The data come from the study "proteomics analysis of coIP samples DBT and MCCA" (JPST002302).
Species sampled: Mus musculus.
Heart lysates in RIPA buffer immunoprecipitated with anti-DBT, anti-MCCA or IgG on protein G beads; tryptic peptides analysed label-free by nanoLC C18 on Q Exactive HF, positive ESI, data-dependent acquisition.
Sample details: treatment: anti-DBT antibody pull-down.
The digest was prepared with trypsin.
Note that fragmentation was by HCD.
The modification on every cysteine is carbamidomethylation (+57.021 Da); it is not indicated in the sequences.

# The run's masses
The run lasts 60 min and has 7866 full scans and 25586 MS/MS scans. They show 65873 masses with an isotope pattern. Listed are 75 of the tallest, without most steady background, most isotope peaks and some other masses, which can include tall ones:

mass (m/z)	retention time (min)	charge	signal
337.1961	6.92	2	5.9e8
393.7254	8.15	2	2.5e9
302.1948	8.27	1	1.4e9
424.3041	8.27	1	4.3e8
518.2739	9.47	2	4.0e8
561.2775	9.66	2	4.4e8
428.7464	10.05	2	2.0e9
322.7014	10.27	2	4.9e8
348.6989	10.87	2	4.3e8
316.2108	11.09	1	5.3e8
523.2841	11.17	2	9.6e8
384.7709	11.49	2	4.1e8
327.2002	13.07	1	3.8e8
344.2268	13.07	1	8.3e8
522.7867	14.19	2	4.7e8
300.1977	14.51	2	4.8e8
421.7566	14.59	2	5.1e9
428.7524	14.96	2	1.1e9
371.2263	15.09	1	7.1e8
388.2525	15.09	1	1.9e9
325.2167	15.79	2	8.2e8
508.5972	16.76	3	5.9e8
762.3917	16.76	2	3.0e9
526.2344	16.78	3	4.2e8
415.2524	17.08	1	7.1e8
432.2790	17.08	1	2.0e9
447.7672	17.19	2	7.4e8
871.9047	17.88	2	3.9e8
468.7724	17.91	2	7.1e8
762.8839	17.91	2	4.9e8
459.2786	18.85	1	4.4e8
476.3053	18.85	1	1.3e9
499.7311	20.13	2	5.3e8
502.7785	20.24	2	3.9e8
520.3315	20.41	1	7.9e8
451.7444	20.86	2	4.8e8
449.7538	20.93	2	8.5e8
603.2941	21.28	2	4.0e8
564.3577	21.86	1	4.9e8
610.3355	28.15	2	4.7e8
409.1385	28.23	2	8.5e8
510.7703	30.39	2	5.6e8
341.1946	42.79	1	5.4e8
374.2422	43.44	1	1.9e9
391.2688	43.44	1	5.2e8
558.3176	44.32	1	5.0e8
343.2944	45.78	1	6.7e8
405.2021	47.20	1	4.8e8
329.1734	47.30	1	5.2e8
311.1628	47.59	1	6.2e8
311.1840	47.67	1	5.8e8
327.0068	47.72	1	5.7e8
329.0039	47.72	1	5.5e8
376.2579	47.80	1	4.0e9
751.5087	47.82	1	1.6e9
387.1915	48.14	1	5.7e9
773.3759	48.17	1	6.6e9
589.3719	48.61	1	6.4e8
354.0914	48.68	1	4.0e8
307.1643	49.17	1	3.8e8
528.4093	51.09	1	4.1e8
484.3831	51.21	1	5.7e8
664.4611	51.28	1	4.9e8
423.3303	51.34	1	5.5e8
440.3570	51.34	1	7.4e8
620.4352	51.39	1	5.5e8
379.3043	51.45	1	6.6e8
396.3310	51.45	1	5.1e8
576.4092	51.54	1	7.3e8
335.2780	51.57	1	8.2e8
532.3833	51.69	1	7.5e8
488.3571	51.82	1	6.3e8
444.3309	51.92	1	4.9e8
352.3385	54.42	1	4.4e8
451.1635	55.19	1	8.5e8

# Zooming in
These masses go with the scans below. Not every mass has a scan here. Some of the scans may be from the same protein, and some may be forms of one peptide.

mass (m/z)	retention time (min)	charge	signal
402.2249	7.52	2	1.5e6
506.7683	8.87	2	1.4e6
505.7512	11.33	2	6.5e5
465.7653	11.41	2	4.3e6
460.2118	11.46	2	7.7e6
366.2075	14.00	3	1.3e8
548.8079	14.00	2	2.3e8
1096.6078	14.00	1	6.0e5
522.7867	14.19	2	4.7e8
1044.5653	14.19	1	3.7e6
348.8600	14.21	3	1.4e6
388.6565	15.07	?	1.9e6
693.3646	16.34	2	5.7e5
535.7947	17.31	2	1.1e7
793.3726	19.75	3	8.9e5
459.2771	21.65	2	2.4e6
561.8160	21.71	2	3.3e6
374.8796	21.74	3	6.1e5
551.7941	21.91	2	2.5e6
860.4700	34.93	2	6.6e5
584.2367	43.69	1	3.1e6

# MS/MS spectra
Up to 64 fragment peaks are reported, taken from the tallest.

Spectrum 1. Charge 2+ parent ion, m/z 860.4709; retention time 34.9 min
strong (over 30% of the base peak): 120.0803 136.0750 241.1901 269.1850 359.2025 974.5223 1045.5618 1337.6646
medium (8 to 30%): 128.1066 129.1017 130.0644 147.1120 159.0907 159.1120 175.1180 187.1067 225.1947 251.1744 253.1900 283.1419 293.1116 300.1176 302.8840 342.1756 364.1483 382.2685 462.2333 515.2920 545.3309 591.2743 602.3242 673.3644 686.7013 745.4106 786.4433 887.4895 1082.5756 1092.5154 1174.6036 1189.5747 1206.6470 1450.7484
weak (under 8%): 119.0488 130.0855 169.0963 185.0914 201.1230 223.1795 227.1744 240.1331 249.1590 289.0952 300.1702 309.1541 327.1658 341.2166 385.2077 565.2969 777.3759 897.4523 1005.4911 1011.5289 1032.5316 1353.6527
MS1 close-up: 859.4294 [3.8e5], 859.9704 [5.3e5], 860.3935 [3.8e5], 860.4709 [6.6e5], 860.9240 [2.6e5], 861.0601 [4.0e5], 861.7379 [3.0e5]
Ranking: {"(+42.01)-LLIYSTSNLASGVPSR": "probable, 90%"}
From: Immunoglobulin kappa variable 4-80 (Igkv4-80, A0A075B5L7)
Fragment matches: a1 at 128.1066, imm. Y at 136.0750, y1 at 175.1180, int(PS) at 185.0914, int(LI) at 227.1744, a2 at 241.1901, b2-H2O at 251.1744, b2 at 269.1850, y3-NH3 at 342.1756, y3 at 359.2025, b3 at 382.2685, y5 at 515.2920, b4 at 545.3309, y6 at 602.3242, y7 at 673.3644, y8 at 786.4433

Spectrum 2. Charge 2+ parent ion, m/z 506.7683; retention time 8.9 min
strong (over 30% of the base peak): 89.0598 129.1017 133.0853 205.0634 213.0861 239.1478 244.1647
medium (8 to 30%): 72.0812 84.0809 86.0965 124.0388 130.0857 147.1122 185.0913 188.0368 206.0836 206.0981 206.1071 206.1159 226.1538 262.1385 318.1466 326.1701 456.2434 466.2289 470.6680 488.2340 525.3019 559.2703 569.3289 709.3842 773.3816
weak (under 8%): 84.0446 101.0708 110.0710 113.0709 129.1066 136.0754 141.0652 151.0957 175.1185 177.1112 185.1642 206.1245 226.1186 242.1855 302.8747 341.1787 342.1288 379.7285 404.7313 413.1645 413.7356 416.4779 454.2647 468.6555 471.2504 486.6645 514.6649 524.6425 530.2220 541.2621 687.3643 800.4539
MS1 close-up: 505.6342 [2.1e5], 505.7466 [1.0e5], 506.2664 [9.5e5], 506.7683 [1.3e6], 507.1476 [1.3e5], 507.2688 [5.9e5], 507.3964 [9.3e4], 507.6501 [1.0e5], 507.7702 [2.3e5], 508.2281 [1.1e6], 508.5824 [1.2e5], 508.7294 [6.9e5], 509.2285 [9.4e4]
Ranking: {"(+26.02)-ADIKAPEDK": "favoured, 70%", "none of these": "outside chance, 30%"}
From: ATP synthase F(1) complex subunit gamma, mitochondrial (Atp5f1c, Q91VR2), if the peptide is right
Fragment matches: imm. E-H2O at 84.0446, imm. K-NH3 at 84.0809, imm. L/I at 86.0965, y1-H2O at 129.1017, y1-NH3 at 130.0857, y1 at 147.1122, a2 at 185.0913, b2 at 213.0861, y2 at 262.1385, b3 at 326.1701, int(PED) at 342.1288, int(APED) at 413.1645, b4 at 454.2647, y4 at 488.2340, b5 at 525.3019, y5-H2O at 541.2621, y5 at 559.2703, y6 at 687.3643, y7 at 800.4539

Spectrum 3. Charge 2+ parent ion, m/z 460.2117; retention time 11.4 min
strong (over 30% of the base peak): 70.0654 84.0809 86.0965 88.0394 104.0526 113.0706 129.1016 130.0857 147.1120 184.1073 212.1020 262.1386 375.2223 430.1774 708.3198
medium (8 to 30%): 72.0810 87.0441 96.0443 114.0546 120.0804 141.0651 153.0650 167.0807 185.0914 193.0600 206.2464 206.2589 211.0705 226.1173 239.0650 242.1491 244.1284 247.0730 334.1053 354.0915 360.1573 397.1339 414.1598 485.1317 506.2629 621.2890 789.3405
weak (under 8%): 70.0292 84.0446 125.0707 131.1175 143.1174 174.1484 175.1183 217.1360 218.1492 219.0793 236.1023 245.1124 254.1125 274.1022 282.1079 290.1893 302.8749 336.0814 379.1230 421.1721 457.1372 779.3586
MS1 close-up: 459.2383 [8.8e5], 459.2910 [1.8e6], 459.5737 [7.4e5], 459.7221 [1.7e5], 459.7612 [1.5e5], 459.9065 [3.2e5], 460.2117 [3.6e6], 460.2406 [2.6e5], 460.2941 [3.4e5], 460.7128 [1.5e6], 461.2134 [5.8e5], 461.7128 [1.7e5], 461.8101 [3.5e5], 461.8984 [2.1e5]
Ranking: {"(+26.02)-NASDMIDK": "probable, 90%"}
From: ATP synthase F(1) complex subunit gamma, mitochondrial (Atp5f1c, Q91VR2)
Fragment matches: imm. K-NH3 at 84.0809, imm. L/I at 86.0965, imm. D at 88.0394, imm. M at 104.0526, a1 at 113.0706, y1-H2O at 129.1016, y1-NH3 at 130.0857, b1 at 141.0651, y1 at 147.1120, a2 at 184.1073, b2 at 212.1020, int(DM-CO) at 219.0793, y2-H2O at 244.1284, y2-NH3 at 245.1124, int(DM) at 247.0730, y2 at 262.1386, int(ASD) at 274.1022, b3-NH3 at 282.1079, int(SDM) at 334.1053, int(DMI) at 360.1573, y3 at 375.2223, b4-NH3 at 397.1339, b4 at 414.1598, y4 at 506.2629, y5 at 621.2890, y6 at 708.3198, y7 at 779.3586

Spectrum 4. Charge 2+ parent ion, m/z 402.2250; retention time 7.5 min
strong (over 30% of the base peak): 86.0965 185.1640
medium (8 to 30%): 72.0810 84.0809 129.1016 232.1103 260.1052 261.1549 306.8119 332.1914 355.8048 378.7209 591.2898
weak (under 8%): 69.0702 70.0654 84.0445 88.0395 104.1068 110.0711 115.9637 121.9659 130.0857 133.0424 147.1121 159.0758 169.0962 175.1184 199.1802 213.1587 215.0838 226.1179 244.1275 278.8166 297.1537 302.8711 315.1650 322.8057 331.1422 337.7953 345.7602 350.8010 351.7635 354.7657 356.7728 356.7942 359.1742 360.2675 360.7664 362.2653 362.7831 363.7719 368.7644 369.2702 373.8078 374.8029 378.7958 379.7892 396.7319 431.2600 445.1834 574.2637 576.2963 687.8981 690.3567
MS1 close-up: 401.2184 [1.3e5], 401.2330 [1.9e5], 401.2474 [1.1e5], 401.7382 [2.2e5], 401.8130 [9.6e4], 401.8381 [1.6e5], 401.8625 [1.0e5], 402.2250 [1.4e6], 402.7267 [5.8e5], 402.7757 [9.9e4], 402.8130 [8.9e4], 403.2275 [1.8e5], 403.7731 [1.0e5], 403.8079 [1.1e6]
Ranking: {"VLCAVGGK": "uncertain, 45%", "none of these": "uncertain, 55%"}
From: Kelch-like protein 28 (Klhl28, Q9CR40), if the peptide is right
Fragment matches: imm. V at 72.0810, imm. K-NH3 at 84.0809, imm. L/I at 86.0965, y1-H2O at 129.1016, y1-NH3 at 130.0857, imm. C(cam) at 133.0424, y1 at 147.1121, a2 at 185.1640, b2 at 213.1587, y3-NH3 at 244.1275, y3 at 261.1549, int(CAV) at 331.1422, y5 at 431.2600, y6-NH3 at 574.2637, y6 at 591.2898

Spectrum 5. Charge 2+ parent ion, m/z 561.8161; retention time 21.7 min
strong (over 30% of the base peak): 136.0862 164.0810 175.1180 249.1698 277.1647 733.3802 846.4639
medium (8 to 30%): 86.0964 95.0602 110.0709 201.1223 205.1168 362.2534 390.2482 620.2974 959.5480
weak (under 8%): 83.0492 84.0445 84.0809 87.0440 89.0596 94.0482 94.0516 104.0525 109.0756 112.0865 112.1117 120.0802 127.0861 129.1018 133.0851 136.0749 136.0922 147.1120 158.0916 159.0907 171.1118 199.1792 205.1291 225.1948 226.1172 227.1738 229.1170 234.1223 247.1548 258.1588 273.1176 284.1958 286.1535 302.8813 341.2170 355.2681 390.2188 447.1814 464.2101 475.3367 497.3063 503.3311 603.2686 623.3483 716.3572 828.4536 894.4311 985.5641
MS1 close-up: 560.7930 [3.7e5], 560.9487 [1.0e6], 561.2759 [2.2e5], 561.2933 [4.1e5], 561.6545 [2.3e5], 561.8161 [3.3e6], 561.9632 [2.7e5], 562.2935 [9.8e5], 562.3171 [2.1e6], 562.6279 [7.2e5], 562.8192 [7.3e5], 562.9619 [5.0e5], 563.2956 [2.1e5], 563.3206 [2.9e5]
Ranking: {"(+26.02)-HLIIGVSSDR": "probable, 90%"}
From: ATP synthase F(1) complex subunit gamma, mitochondrial (Atp5f1c, Q91VR2)
Fragment matches: imm. L/I at 86.0964, imm. H at 110.0709, imm. R-NH3 at 112.0865, a1 at 136.0862, y1-NH3 at 158.0916, b1 at 164.0810, int(IG) at 171.1118, y1 at 175.1180, int(LI-CO) at 199.1792, int(LI) at 227.1738, a2 at 249.1698, y2-NH3 at 273.1176, b2 at 277.1647, int(IIG) at 284.1958, a3 at 362.2534, b3 at 390.2482, y4-NH3 at 447.1814, y4 at 464.2101, a4 at 475.3367, b4 at 503.3311, y6-NH3 at 603.2686, y6 at 620.2974, y7-NH3 at 716.3572, y7 at 733.3802, y8-H2O at 828.4536, y8 at 846.4639, y9 at 959.5480

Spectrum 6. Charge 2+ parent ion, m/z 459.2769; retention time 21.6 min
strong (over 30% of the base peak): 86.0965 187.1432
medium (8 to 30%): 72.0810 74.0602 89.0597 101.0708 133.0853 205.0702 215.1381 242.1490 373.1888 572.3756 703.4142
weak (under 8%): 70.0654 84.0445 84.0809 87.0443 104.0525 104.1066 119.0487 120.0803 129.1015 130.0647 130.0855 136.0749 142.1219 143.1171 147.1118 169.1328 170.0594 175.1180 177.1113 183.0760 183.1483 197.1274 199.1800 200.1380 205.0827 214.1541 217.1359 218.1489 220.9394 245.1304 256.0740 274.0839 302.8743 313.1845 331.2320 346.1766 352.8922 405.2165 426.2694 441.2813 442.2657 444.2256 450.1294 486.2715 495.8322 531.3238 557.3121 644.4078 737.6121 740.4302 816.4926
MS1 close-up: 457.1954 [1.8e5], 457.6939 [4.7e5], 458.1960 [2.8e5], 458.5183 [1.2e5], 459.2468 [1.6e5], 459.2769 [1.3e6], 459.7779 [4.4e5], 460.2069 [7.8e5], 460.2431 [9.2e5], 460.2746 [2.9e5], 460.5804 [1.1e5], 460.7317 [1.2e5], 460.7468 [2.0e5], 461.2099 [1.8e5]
Ranking: {"TLMLQIAK": "secure, 99%"}
From: Troponin I, cardiac muscle (Tnni3, P48787)
Fragment matches: a1 at 74.0602, imm. Q-NH3 at 84.0445, imm. K-NH3 at 84.0809, imm. L/I at 86.0965, imm. Q at 101.0708, imm. M at 104.0525, y1-H2O at 129.1015, y1-NH3 at 130.0855, y1 at 147.1118, a2 at 187.1432, b2-H2O at 197.1274, y2-H2O at 200.1380, int(LQ-CO) at 214.1541, b2 at 215.1381, int(LM-CO) at 217.1359, y2 at 218.1489, int(LQ) at 242.1490, int(LM) at 245.1304, int(QIA) at 313.1845, y3 at 331.2320, b3 at 346.1766, int(MLQ) at 373.1888, int(LQIA) at 426.2694, y4-H2O at 441.2813, y4-NH3 at 442.2657, int(LMLQ) at 486.2715, y5 at 572.3756, y6 at 703.4142, y7 at 816.4926

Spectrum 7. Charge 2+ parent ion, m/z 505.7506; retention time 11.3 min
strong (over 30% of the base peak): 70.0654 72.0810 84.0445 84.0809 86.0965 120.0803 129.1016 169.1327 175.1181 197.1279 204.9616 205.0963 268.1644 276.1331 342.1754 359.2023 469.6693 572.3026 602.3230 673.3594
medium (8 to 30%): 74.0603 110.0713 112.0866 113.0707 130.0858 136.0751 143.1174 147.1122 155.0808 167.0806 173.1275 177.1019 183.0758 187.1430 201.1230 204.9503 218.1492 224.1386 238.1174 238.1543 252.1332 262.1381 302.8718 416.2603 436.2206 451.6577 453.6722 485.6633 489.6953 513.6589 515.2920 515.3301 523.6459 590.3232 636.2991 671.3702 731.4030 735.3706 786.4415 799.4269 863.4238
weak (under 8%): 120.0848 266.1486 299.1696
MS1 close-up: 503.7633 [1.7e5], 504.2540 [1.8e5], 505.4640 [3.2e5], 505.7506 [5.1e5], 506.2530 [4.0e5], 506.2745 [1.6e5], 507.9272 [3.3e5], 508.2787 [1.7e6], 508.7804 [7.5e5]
Ranking: {"FGAVEAAM(+15.99)AK": "secure, 99%"}
From: Prostaglandin E synthase 2 (Ptges2, Q8BWM0)
Fragment matches: imm. V at 72.0810, imm. E-H2O at 84.0445, imm. K-NH3 at 84.0809, imm. F at 120.0803, y1-H2O at 129.1016, y1-NH3 at 130.0858, y1 at 147.1122, a2 at 177.1019, y2-NH3 at 201.1230, b2 at 205.0963, y2 at 218.1492, b3 at 276.1331, y4 at 436.2206, y6-CH4SO at 572.3026, y6 at 636.2991, y7-CH4SO at 671.3702, y7 at 735.3706, y9-CH4SO at 799.4269, y9 at 863.4238

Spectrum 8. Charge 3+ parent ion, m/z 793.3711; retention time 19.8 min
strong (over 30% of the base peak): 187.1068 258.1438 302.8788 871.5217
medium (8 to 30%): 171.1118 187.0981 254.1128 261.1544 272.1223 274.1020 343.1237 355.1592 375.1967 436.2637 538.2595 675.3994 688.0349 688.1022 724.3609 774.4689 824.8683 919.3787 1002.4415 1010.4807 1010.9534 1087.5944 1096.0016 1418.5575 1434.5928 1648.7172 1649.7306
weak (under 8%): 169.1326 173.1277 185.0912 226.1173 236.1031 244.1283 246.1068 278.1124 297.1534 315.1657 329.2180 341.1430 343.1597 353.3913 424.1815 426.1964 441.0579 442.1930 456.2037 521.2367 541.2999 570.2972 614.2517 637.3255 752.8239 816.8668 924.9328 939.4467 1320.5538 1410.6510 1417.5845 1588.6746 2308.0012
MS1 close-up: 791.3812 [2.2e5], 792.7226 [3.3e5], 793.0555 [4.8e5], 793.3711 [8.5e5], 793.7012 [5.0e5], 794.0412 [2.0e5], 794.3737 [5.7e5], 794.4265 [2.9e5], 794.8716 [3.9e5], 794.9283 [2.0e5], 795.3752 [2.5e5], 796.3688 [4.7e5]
Ranking: {"APDATADMGRHEFTYALM(+15.99)PHK with an M+3 precursor": "outside chance, 15%", "APDATADM(+15.99)GRHEFTYALMPHK with an M+3 precursor": "outside chance, 15%", "none of these": "favoured, 70%"}
From: Alpha-mannosidase 2C1 (Man2c1, Q91W89), if the peptide is right
Fragment matches for the leading candidate: b4 at 355.1592, b5 at 456.2037, y15 2+ at 924.9328, y17-NH3 2+ at 1002.4415, y17 2+ at 1010.9534

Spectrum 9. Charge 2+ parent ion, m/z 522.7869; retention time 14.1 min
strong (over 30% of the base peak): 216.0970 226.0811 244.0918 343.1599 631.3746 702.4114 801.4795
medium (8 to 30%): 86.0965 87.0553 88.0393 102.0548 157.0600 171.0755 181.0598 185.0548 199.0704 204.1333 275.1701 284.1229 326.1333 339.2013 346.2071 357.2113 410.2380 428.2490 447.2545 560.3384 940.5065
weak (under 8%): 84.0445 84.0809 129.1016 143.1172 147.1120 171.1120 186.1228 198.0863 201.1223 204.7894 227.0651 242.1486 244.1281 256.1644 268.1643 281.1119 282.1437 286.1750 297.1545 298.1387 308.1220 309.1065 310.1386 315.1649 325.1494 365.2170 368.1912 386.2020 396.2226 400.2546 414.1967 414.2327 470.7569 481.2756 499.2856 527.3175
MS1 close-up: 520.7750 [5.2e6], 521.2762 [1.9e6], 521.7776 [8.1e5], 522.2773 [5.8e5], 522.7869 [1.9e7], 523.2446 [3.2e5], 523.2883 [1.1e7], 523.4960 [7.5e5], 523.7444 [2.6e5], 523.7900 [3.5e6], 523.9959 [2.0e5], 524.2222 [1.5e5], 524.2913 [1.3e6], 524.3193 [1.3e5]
Ranking: {"NEVAALTAAGK": "secure, 99%"}
From: ATP synthase F(1) complex subunit gamma, mitochondrial (Atp5f1c, Q91VR2)
Fragment matches: imm. E-H2O at 84.0445, imm. K-NH3 at 84.0809, imm. L/I at 86.0965, a1 at 87.0553, imm. E at 102.0548, y1-H2O at 129.1016, int(VA-CO) at 143.1172, y1 at 147.1120, int(VA) at 171.1120, y2-H2O at 186.1228, y2 at 204.1333, a2 at 216.0970, b2-H2O at 226.0811, b2-NH3 at 227.0651, int(VAA) at 242.1486, b2 at 244.0918, int(TAA) at 244.1281, int(AAL) at 256.1644, int(ALT-H2O) at 268.1643, y3 at 275.1701, int(ALT) at 286.1750, a3 at 315.1649, b3-H2O at 325.1494, b3-NH3 at 326.1333, b3 at 343.1599, y4 at 346.2071, int(AALT) at 357.2113, a4 at 386.2020, b4 at 414.1967, y5 at 447.2545, y6 at 560.3384, y7 at 631.3746, y8 at 702.4114, y9 at 801.4795

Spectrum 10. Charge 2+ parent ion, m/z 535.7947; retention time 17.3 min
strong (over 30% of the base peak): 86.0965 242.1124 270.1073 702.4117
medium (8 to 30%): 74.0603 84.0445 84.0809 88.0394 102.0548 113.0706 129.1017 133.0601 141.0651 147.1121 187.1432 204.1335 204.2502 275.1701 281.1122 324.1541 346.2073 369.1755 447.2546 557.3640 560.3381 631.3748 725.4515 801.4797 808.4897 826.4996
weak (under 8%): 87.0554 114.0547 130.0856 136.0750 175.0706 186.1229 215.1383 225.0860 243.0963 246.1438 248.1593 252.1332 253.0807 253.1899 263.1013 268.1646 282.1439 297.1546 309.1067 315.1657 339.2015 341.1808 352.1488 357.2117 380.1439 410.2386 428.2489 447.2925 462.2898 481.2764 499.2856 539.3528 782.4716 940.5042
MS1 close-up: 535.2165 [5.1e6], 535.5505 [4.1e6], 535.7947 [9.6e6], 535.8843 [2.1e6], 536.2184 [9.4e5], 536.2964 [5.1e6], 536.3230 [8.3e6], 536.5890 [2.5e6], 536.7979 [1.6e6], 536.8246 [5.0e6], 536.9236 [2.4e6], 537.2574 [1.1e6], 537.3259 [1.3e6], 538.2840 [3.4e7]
Against scan 9, this peptide measures about 26.02 Da heavier. Shared peaks include that scan's y2, y3, y4, y5, y6, y7, y8 and y9. Moved by the same mass: that scan's b2 to 270.1073, b3 to 369.1755.
Ranking: {"(+26.02)-NEVAALTAAGK": "favoured, 80%", "none of these": "outside chance, 20%"}
From: ATP synthase F(1) complex subunit gamma, mitochondrial (Atp5f1c, Q91VR2), if the peptide is right
Fragment matches: imm. T at 74.0603, imm. E-H2O at 84.0445, imm. K-NH3 at 84.0809, imm. L/I at 86.0965, imm. N at 87.0554, imm. E at 102.0548, a1 at 113.0706, y1-H2O at 129.1017, y1-NH3 at 130.0856, b1 at 141.0651, y1 at 147.1121, y2-H2O at 186.1229, int(LT-CO) at 187.1432, y2 at 204.1335, int(LT) at 215.1383, a2 at 242.1124, b2-NH3 at 253.0807, b2 at 270.1073, y3 at 275.1701, a3 at 341.1808, y4 at 346.2073, b3-NH3 at 352.1488, int(AALT) at 357.2117, b3 at 369.1755, y5 at 447.2546, y6 at 560.3381, y7 at 631.3748, y8 at 702.4117, y9 at 801.4797

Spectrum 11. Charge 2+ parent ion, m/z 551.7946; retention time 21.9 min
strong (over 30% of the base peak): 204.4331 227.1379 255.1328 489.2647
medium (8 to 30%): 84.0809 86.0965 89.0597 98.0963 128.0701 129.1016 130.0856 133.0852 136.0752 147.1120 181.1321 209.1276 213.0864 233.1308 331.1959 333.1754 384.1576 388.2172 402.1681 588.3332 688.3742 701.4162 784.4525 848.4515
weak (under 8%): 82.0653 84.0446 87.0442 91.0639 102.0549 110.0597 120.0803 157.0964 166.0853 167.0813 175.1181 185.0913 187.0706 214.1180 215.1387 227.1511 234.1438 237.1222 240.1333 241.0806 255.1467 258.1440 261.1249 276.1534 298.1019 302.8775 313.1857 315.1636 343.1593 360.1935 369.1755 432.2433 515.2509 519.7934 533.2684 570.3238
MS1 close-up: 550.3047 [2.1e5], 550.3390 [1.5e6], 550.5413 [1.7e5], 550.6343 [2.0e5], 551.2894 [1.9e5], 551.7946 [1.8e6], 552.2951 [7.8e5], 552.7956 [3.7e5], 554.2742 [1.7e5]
Ranking: {"(+26.02)-EVM(+15.99)IVGVGEK": "probable, 85%", "none of these": "outside chance, 15%"}
From: ATP synthase F(1) complex subunit gamma, mitochondrial (Atp5f1c, Q91VR2)
Fragment matches: imm. E-H2O at 84.0446, imm. K-NH3 at 84.0809, imm. L/I at 86.0965, imm. E at 102.0549, a1 at 128.0701, y1-H2O at 129.1016, y1-NH3 at 130.0856, y1 at 147.1120, int(VG) at 157.0964, int(GE) at 187.0706, int(GVG) at 214.1180, a2 at 227.1379, int(M(+15.99)I-CO) at 233.1308, b2-H2O at 237.1222, b2 at 255.1328, y2-H2O at 258.1440, int(M(+15.99)I) at 261.1249, y2 at 276.1534, int(VGVG) at 313.1857, y3-H2O at 315.1636, y3 at 333.1754, int(GVGE) at 343.1593, int(VM(+15.99)I) at 360.1935, b3-H2O at 384.1576, b3 at 402.1681, y4 at 432.2433, y5 at 489.2647, b4 at 515.2509, precursor-CH4SO 2+ at 519.7934, y6-H2O at 570.3238, y6 at 588.3332, y7 at 701.4162, y8-CH4SO at 784.4525, y8 at 848.4515

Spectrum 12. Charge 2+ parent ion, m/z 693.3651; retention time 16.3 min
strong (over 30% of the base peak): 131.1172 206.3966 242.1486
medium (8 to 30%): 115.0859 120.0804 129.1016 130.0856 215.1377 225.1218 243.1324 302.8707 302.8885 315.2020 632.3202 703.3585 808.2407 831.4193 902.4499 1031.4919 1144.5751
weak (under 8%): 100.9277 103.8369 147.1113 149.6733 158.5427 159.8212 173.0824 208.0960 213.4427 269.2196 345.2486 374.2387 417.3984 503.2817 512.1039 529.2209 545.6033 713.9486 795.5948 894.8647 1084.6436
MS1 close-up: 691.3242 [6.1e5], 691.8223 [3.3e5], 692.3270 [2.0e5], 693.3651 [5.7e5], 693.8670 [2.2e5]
Ranking: {"LQLEAQAQ(+0.98)EVQK": "secure, 98%"}
From: Small ribosomal subunit protein mS26 (Mrps26, Q80ZS3)
Fragment matches: y1-H2O at 129.1016, y1-NH3 at 130.0856, y1 at 147.1113, b2-NH3 at 225.1218, b2 at 242.1486, y3 at 374.2387, y4 at 503.2817, y5 at 632.3202, y6 at 703.3585, y7 at 831.4193, y8 at 902.4499, y9 at 1031.4919, y10 at 1144.5751

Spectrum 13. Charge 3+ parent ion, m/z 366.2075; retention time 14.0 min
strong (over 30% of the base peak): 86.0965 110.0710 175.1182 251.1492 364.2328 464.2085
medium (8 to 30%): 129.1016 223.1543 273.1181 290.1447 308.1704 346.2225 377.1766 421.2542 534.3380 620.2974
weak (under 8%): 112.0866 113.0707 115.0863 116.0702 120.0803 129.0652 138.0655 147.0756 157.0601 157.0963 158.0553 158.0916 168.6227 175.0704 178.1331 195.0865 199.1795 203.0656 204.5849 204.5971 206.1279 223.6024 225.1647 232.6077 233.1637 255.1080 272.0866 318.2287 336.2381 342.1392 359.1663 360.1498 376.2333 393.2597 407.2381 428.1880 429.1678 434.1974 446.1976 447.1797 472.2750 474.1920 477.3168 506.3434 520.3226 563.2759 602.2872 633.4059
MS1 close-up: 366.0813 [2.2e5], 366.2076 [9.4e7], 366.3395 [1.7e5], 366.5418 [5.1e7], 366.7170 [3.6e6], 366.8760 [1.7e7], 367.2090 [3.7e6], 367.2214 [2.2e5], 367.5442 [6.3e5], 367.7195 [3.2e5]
Against scan 5, this peptide measures about 26.02 Da lighter. Recurring here: that scan's y1, y4 and y6. Moved by the same mass: that scan's b2 to 251.1492, b3 to 364.2328, b4 to 477.3168.
Ranking: {"HLIIGVSSDR": "secure, 99%"}
From: ATP synthase F(1) complex subunit gamma, mitochondrial (Atp5f1c, Q91VR2)
Fragment matches: imm. L/I at 86.0965, imm. H at 110.0710, imm. R-NH3 at 112.0866, int(GV-CO) at 129.1016, int(SS-CO) at 147.0756, int(SS-H2O) at 157.0601, int(GV) at 157.0963, y1-NH3 at 158.0916, int(SS) at 175.0704, y1 at 175.1182, int(SD) at 203.0656, a2 at 223.1543, y4-H2O 2+ at 223.6024, y4 2+ at 232.6077, b2 at 251.1492, y2-NH3 at 273.1181, y2 at 290.1447, a3 at 336.2381, b3-H2O at 346.2225, y3-H2O at 359.1663, y3-NH3 at 360.1498, b3 at 364.2328, y3 at 377.1766, y4-H2O at 446.1976, y4-NH3 at 447.1797, y4 at 464.2085, b4 at 477.3168, a5 at 506.3434, b5 at 534.3380, y5 at 563.2759, y6-H2O at 602.2872, y6 at 620.2974, b6 at 633.4059

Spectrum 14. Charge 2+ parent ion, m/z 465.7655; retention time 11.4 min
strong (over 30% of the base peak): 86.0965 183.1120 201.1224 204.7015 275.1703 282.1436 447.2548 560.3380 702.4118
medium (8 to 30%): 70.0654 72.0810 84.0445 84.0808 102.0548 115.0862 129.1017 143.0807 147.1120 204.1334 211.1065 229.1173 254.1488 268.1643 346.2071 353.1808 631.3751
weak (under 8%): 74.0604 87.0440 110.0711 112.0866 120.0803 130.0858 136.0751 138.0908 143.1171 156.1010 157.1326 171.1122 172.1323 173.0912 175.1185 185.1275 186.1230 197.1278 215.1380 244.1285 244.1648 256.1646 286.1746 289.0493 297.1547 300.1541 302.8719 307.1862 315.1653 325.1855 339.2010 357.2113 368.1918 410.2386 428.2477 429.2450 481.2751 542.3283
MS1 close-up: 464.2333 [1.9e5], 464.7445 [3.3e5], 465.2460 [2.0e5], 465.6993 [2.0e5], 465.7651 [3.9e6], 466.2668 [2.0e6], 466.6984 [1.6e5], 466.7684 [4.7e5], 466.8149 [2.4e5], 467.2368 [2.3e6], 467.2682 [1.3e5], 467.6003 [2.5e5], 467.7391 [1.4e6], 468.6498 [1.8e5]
Relative to scan 9, this peptide measures about 114.04 Da lighter. Recurring here: scan 9's y1, y2, y3, y4, y5, y6, y7 and y8. Shifted by that mass: scan 9's b3 to 229.1173 (b2 here), b4 to 300.1541 (b3 here).
Ranking: {"EVAALTAAGK": "secure, 99%"}
From: ATP synthase F(1) complex subunit gamma, mitochondrial (Atp5f1c, Q91VR2)
Fragment matches: imm. V at 72.0810, imm. T at 74.0604, imm. E-H2O at 84.0445, imm. K-NH3 at 84.0808, imm. L/I at 86.0965, a1 at 102.0548, int(AA-CO) at 115.0862, y1-H2O at 129.1017, y1-NH3 at 130.0858, int(AA) at 143.0807, int(VA-CO) at 143.1171, y1 at 147.1120, int(AL-CO) at 157.1326, int(VA) at 171.1122, int(TA) at 173.0912, int(AL) at 185.1275, y2-H2O at 186.1230, int(LT-H2O) at 197.1278, a2 at 201.1224, y2 at 204.1334, b2-H2O at 211.1065, int(LT) at 215.1380, b2 at 229.1173, int(TAA) at 244.1285, int(AAL) at 256.1646, int(ALT-H2O) at 268.1643, y3 at 275.1703, b3-H2O at 282.1436, int(ALT) at 286.1746, b3 at 300.1541, y7-H2O 2+ at 307.1862, y4 at 346.2071, b4-H2O at 353.1808, int(AALT) at 357.2113, y5-H2O at 429.2450, y5 at 447.2548, y6-H2O at 542.3283, y6 at 560.3380, y7 at 631.3751, y8 at 702.4118

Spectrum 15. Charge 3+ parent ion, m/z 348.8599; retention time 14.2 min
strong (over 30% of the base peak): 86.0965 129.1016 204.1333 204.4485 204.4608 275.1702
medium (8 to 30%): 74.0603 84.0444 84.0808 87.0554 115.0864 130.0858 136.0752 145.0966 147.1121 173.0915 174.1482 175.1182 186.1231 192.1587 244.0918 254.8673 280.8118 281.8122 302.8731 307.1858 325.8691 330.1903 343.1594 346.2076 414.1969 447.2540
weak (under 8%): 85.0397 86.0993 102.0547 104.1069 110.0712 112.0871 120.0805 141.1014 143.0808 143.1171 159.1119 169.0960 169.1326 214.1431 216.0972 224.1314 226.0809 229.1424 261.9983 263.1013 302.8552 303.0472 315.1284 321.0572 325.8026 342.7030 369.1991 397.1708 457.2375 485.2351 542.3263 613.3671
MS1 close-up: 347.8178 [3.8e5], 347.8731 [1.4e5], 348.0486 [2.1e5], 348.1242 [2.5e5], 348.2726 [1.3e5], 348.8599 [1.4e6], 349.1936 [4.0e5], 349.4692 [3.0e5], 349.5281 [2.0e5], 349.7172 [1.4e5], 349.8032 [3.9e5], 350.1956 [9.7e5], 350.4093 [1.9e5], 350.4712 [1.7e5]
Same neutral mass as scan 9, at another charge and at about the same time. The peaks in common include that scan's b2, b3, b4, y1, y2, y3, y4 and y5.
Ranking: {"NEVAALTAAGK": "secure, 99%"}
From: ATP synthase F(1) complex subunit gamma, mitochondrial (Atp5f1c, Q91VR2)
Fragment matches: y1 2+ at 74.0603, imm. E-H2O at 84.0444, imm. K-NH3 at 84.0808, imm. L/I at 86.0965, a1 at 87.0554, imm. E at 102.0547, int(AA-CO) at 115.0864, y1-H2O at 129.1016, y1-NH3 at 130.0858, int(AA) at 143.0808, int(TA-CO) at 145.0966, y1 at 147.1121, int(TA) at 173.0915, y2-H2O at 186.1231, y2 at 204.1333, a2 at 216.0972, y5 2+ at 224.1314, b2-H2O at 226.0809, b2 at 244.0918, y3 at 275.1702, y7-H2O 2+ at 307.1858, y8-H2O 2+ at 342.7030, b3 at 343.1594, y4 at 346.2076, b4-NH3 at 397.1708, b4 at 414.1969, y5 at 447.2540, a5 at 457.2375, b5 at 485.2351, y6-H2O at 542.3263, y7-H2O at 613.3671

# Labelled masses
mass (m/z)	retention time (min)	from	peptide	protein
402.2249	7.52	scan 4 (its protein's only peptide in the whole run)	VLCAVGGK (only a guess)	Klhl28, if the peptide is right (rests on one peptide)
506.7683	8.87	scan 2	(+26.02)-ADIKAPEDK (uncertain)	Atp5f1c, if the peptide is right
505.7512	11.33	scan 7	FGAVEAAM(+15.99)AK	Ptges2
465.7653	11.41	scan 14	EVAALTAAGK	Atp5f1c
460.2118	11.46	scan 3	(+26.02)-NASDMIDK	Atp5f1c
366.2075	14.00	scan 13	HLIIGVSSDR	Atp5f1c
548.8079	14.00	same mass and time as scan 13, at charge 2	HLIIGVSSDR	Atp5f1c
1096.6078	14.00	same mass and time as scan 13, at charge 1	HLIIGVSSDR	Atp5f1c
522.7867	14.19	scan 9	NEVAALTAAGK	Atp5f1c
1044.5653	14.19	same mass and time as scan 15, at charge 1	NEVAALTAAGK	Atp5f1c
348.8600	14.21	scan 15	NEVAALTAAGK	Atp5f1c
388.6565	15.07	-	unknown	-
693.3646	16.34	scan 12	LQLEAQAQ(+0.98)EVQK	Mrps26
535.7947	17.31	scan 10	(+26.02)-NEVAALTAAGK (uncertain)	Atp5f1c, if the peptide is right
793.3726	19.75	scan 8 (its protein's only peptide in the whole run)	APDATADMGRHEFTYALM(+15.99)PHK with an M+3 precursor (only a guess)	Man2c1, if the peptide is right (rests on one peptide)
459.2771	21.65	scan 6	TLMLQIAK	Tnni3
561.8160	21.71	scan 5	(+26.02)-HLIIGVSSDR	Atp5f1c
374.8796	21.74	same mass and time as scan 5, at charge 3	(+26.02)-HLIIGVSSDR	Atp5f1c
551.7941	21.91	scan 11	(+26.02)-EVM(+15.99)IVGVGEK	Atp5f1c
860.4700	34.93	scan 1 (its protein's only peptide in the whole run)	(+42.01)-LLIYSTSNLASGVPSR	Igkv4-80 (rests on one peptide)
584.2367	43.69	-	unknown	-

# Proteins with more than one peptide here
- Scans 3, 5, 9, 11, 13, 14 and 15: 5 peptides of ATP synthase F(1) complex subunit gamma, mitochondrial (Atp5f1c, Q91VR2). These scans cover residues 91-100, 116-136 and 263-270 of its 298 residues. Scans 2 and 10 may belong here too.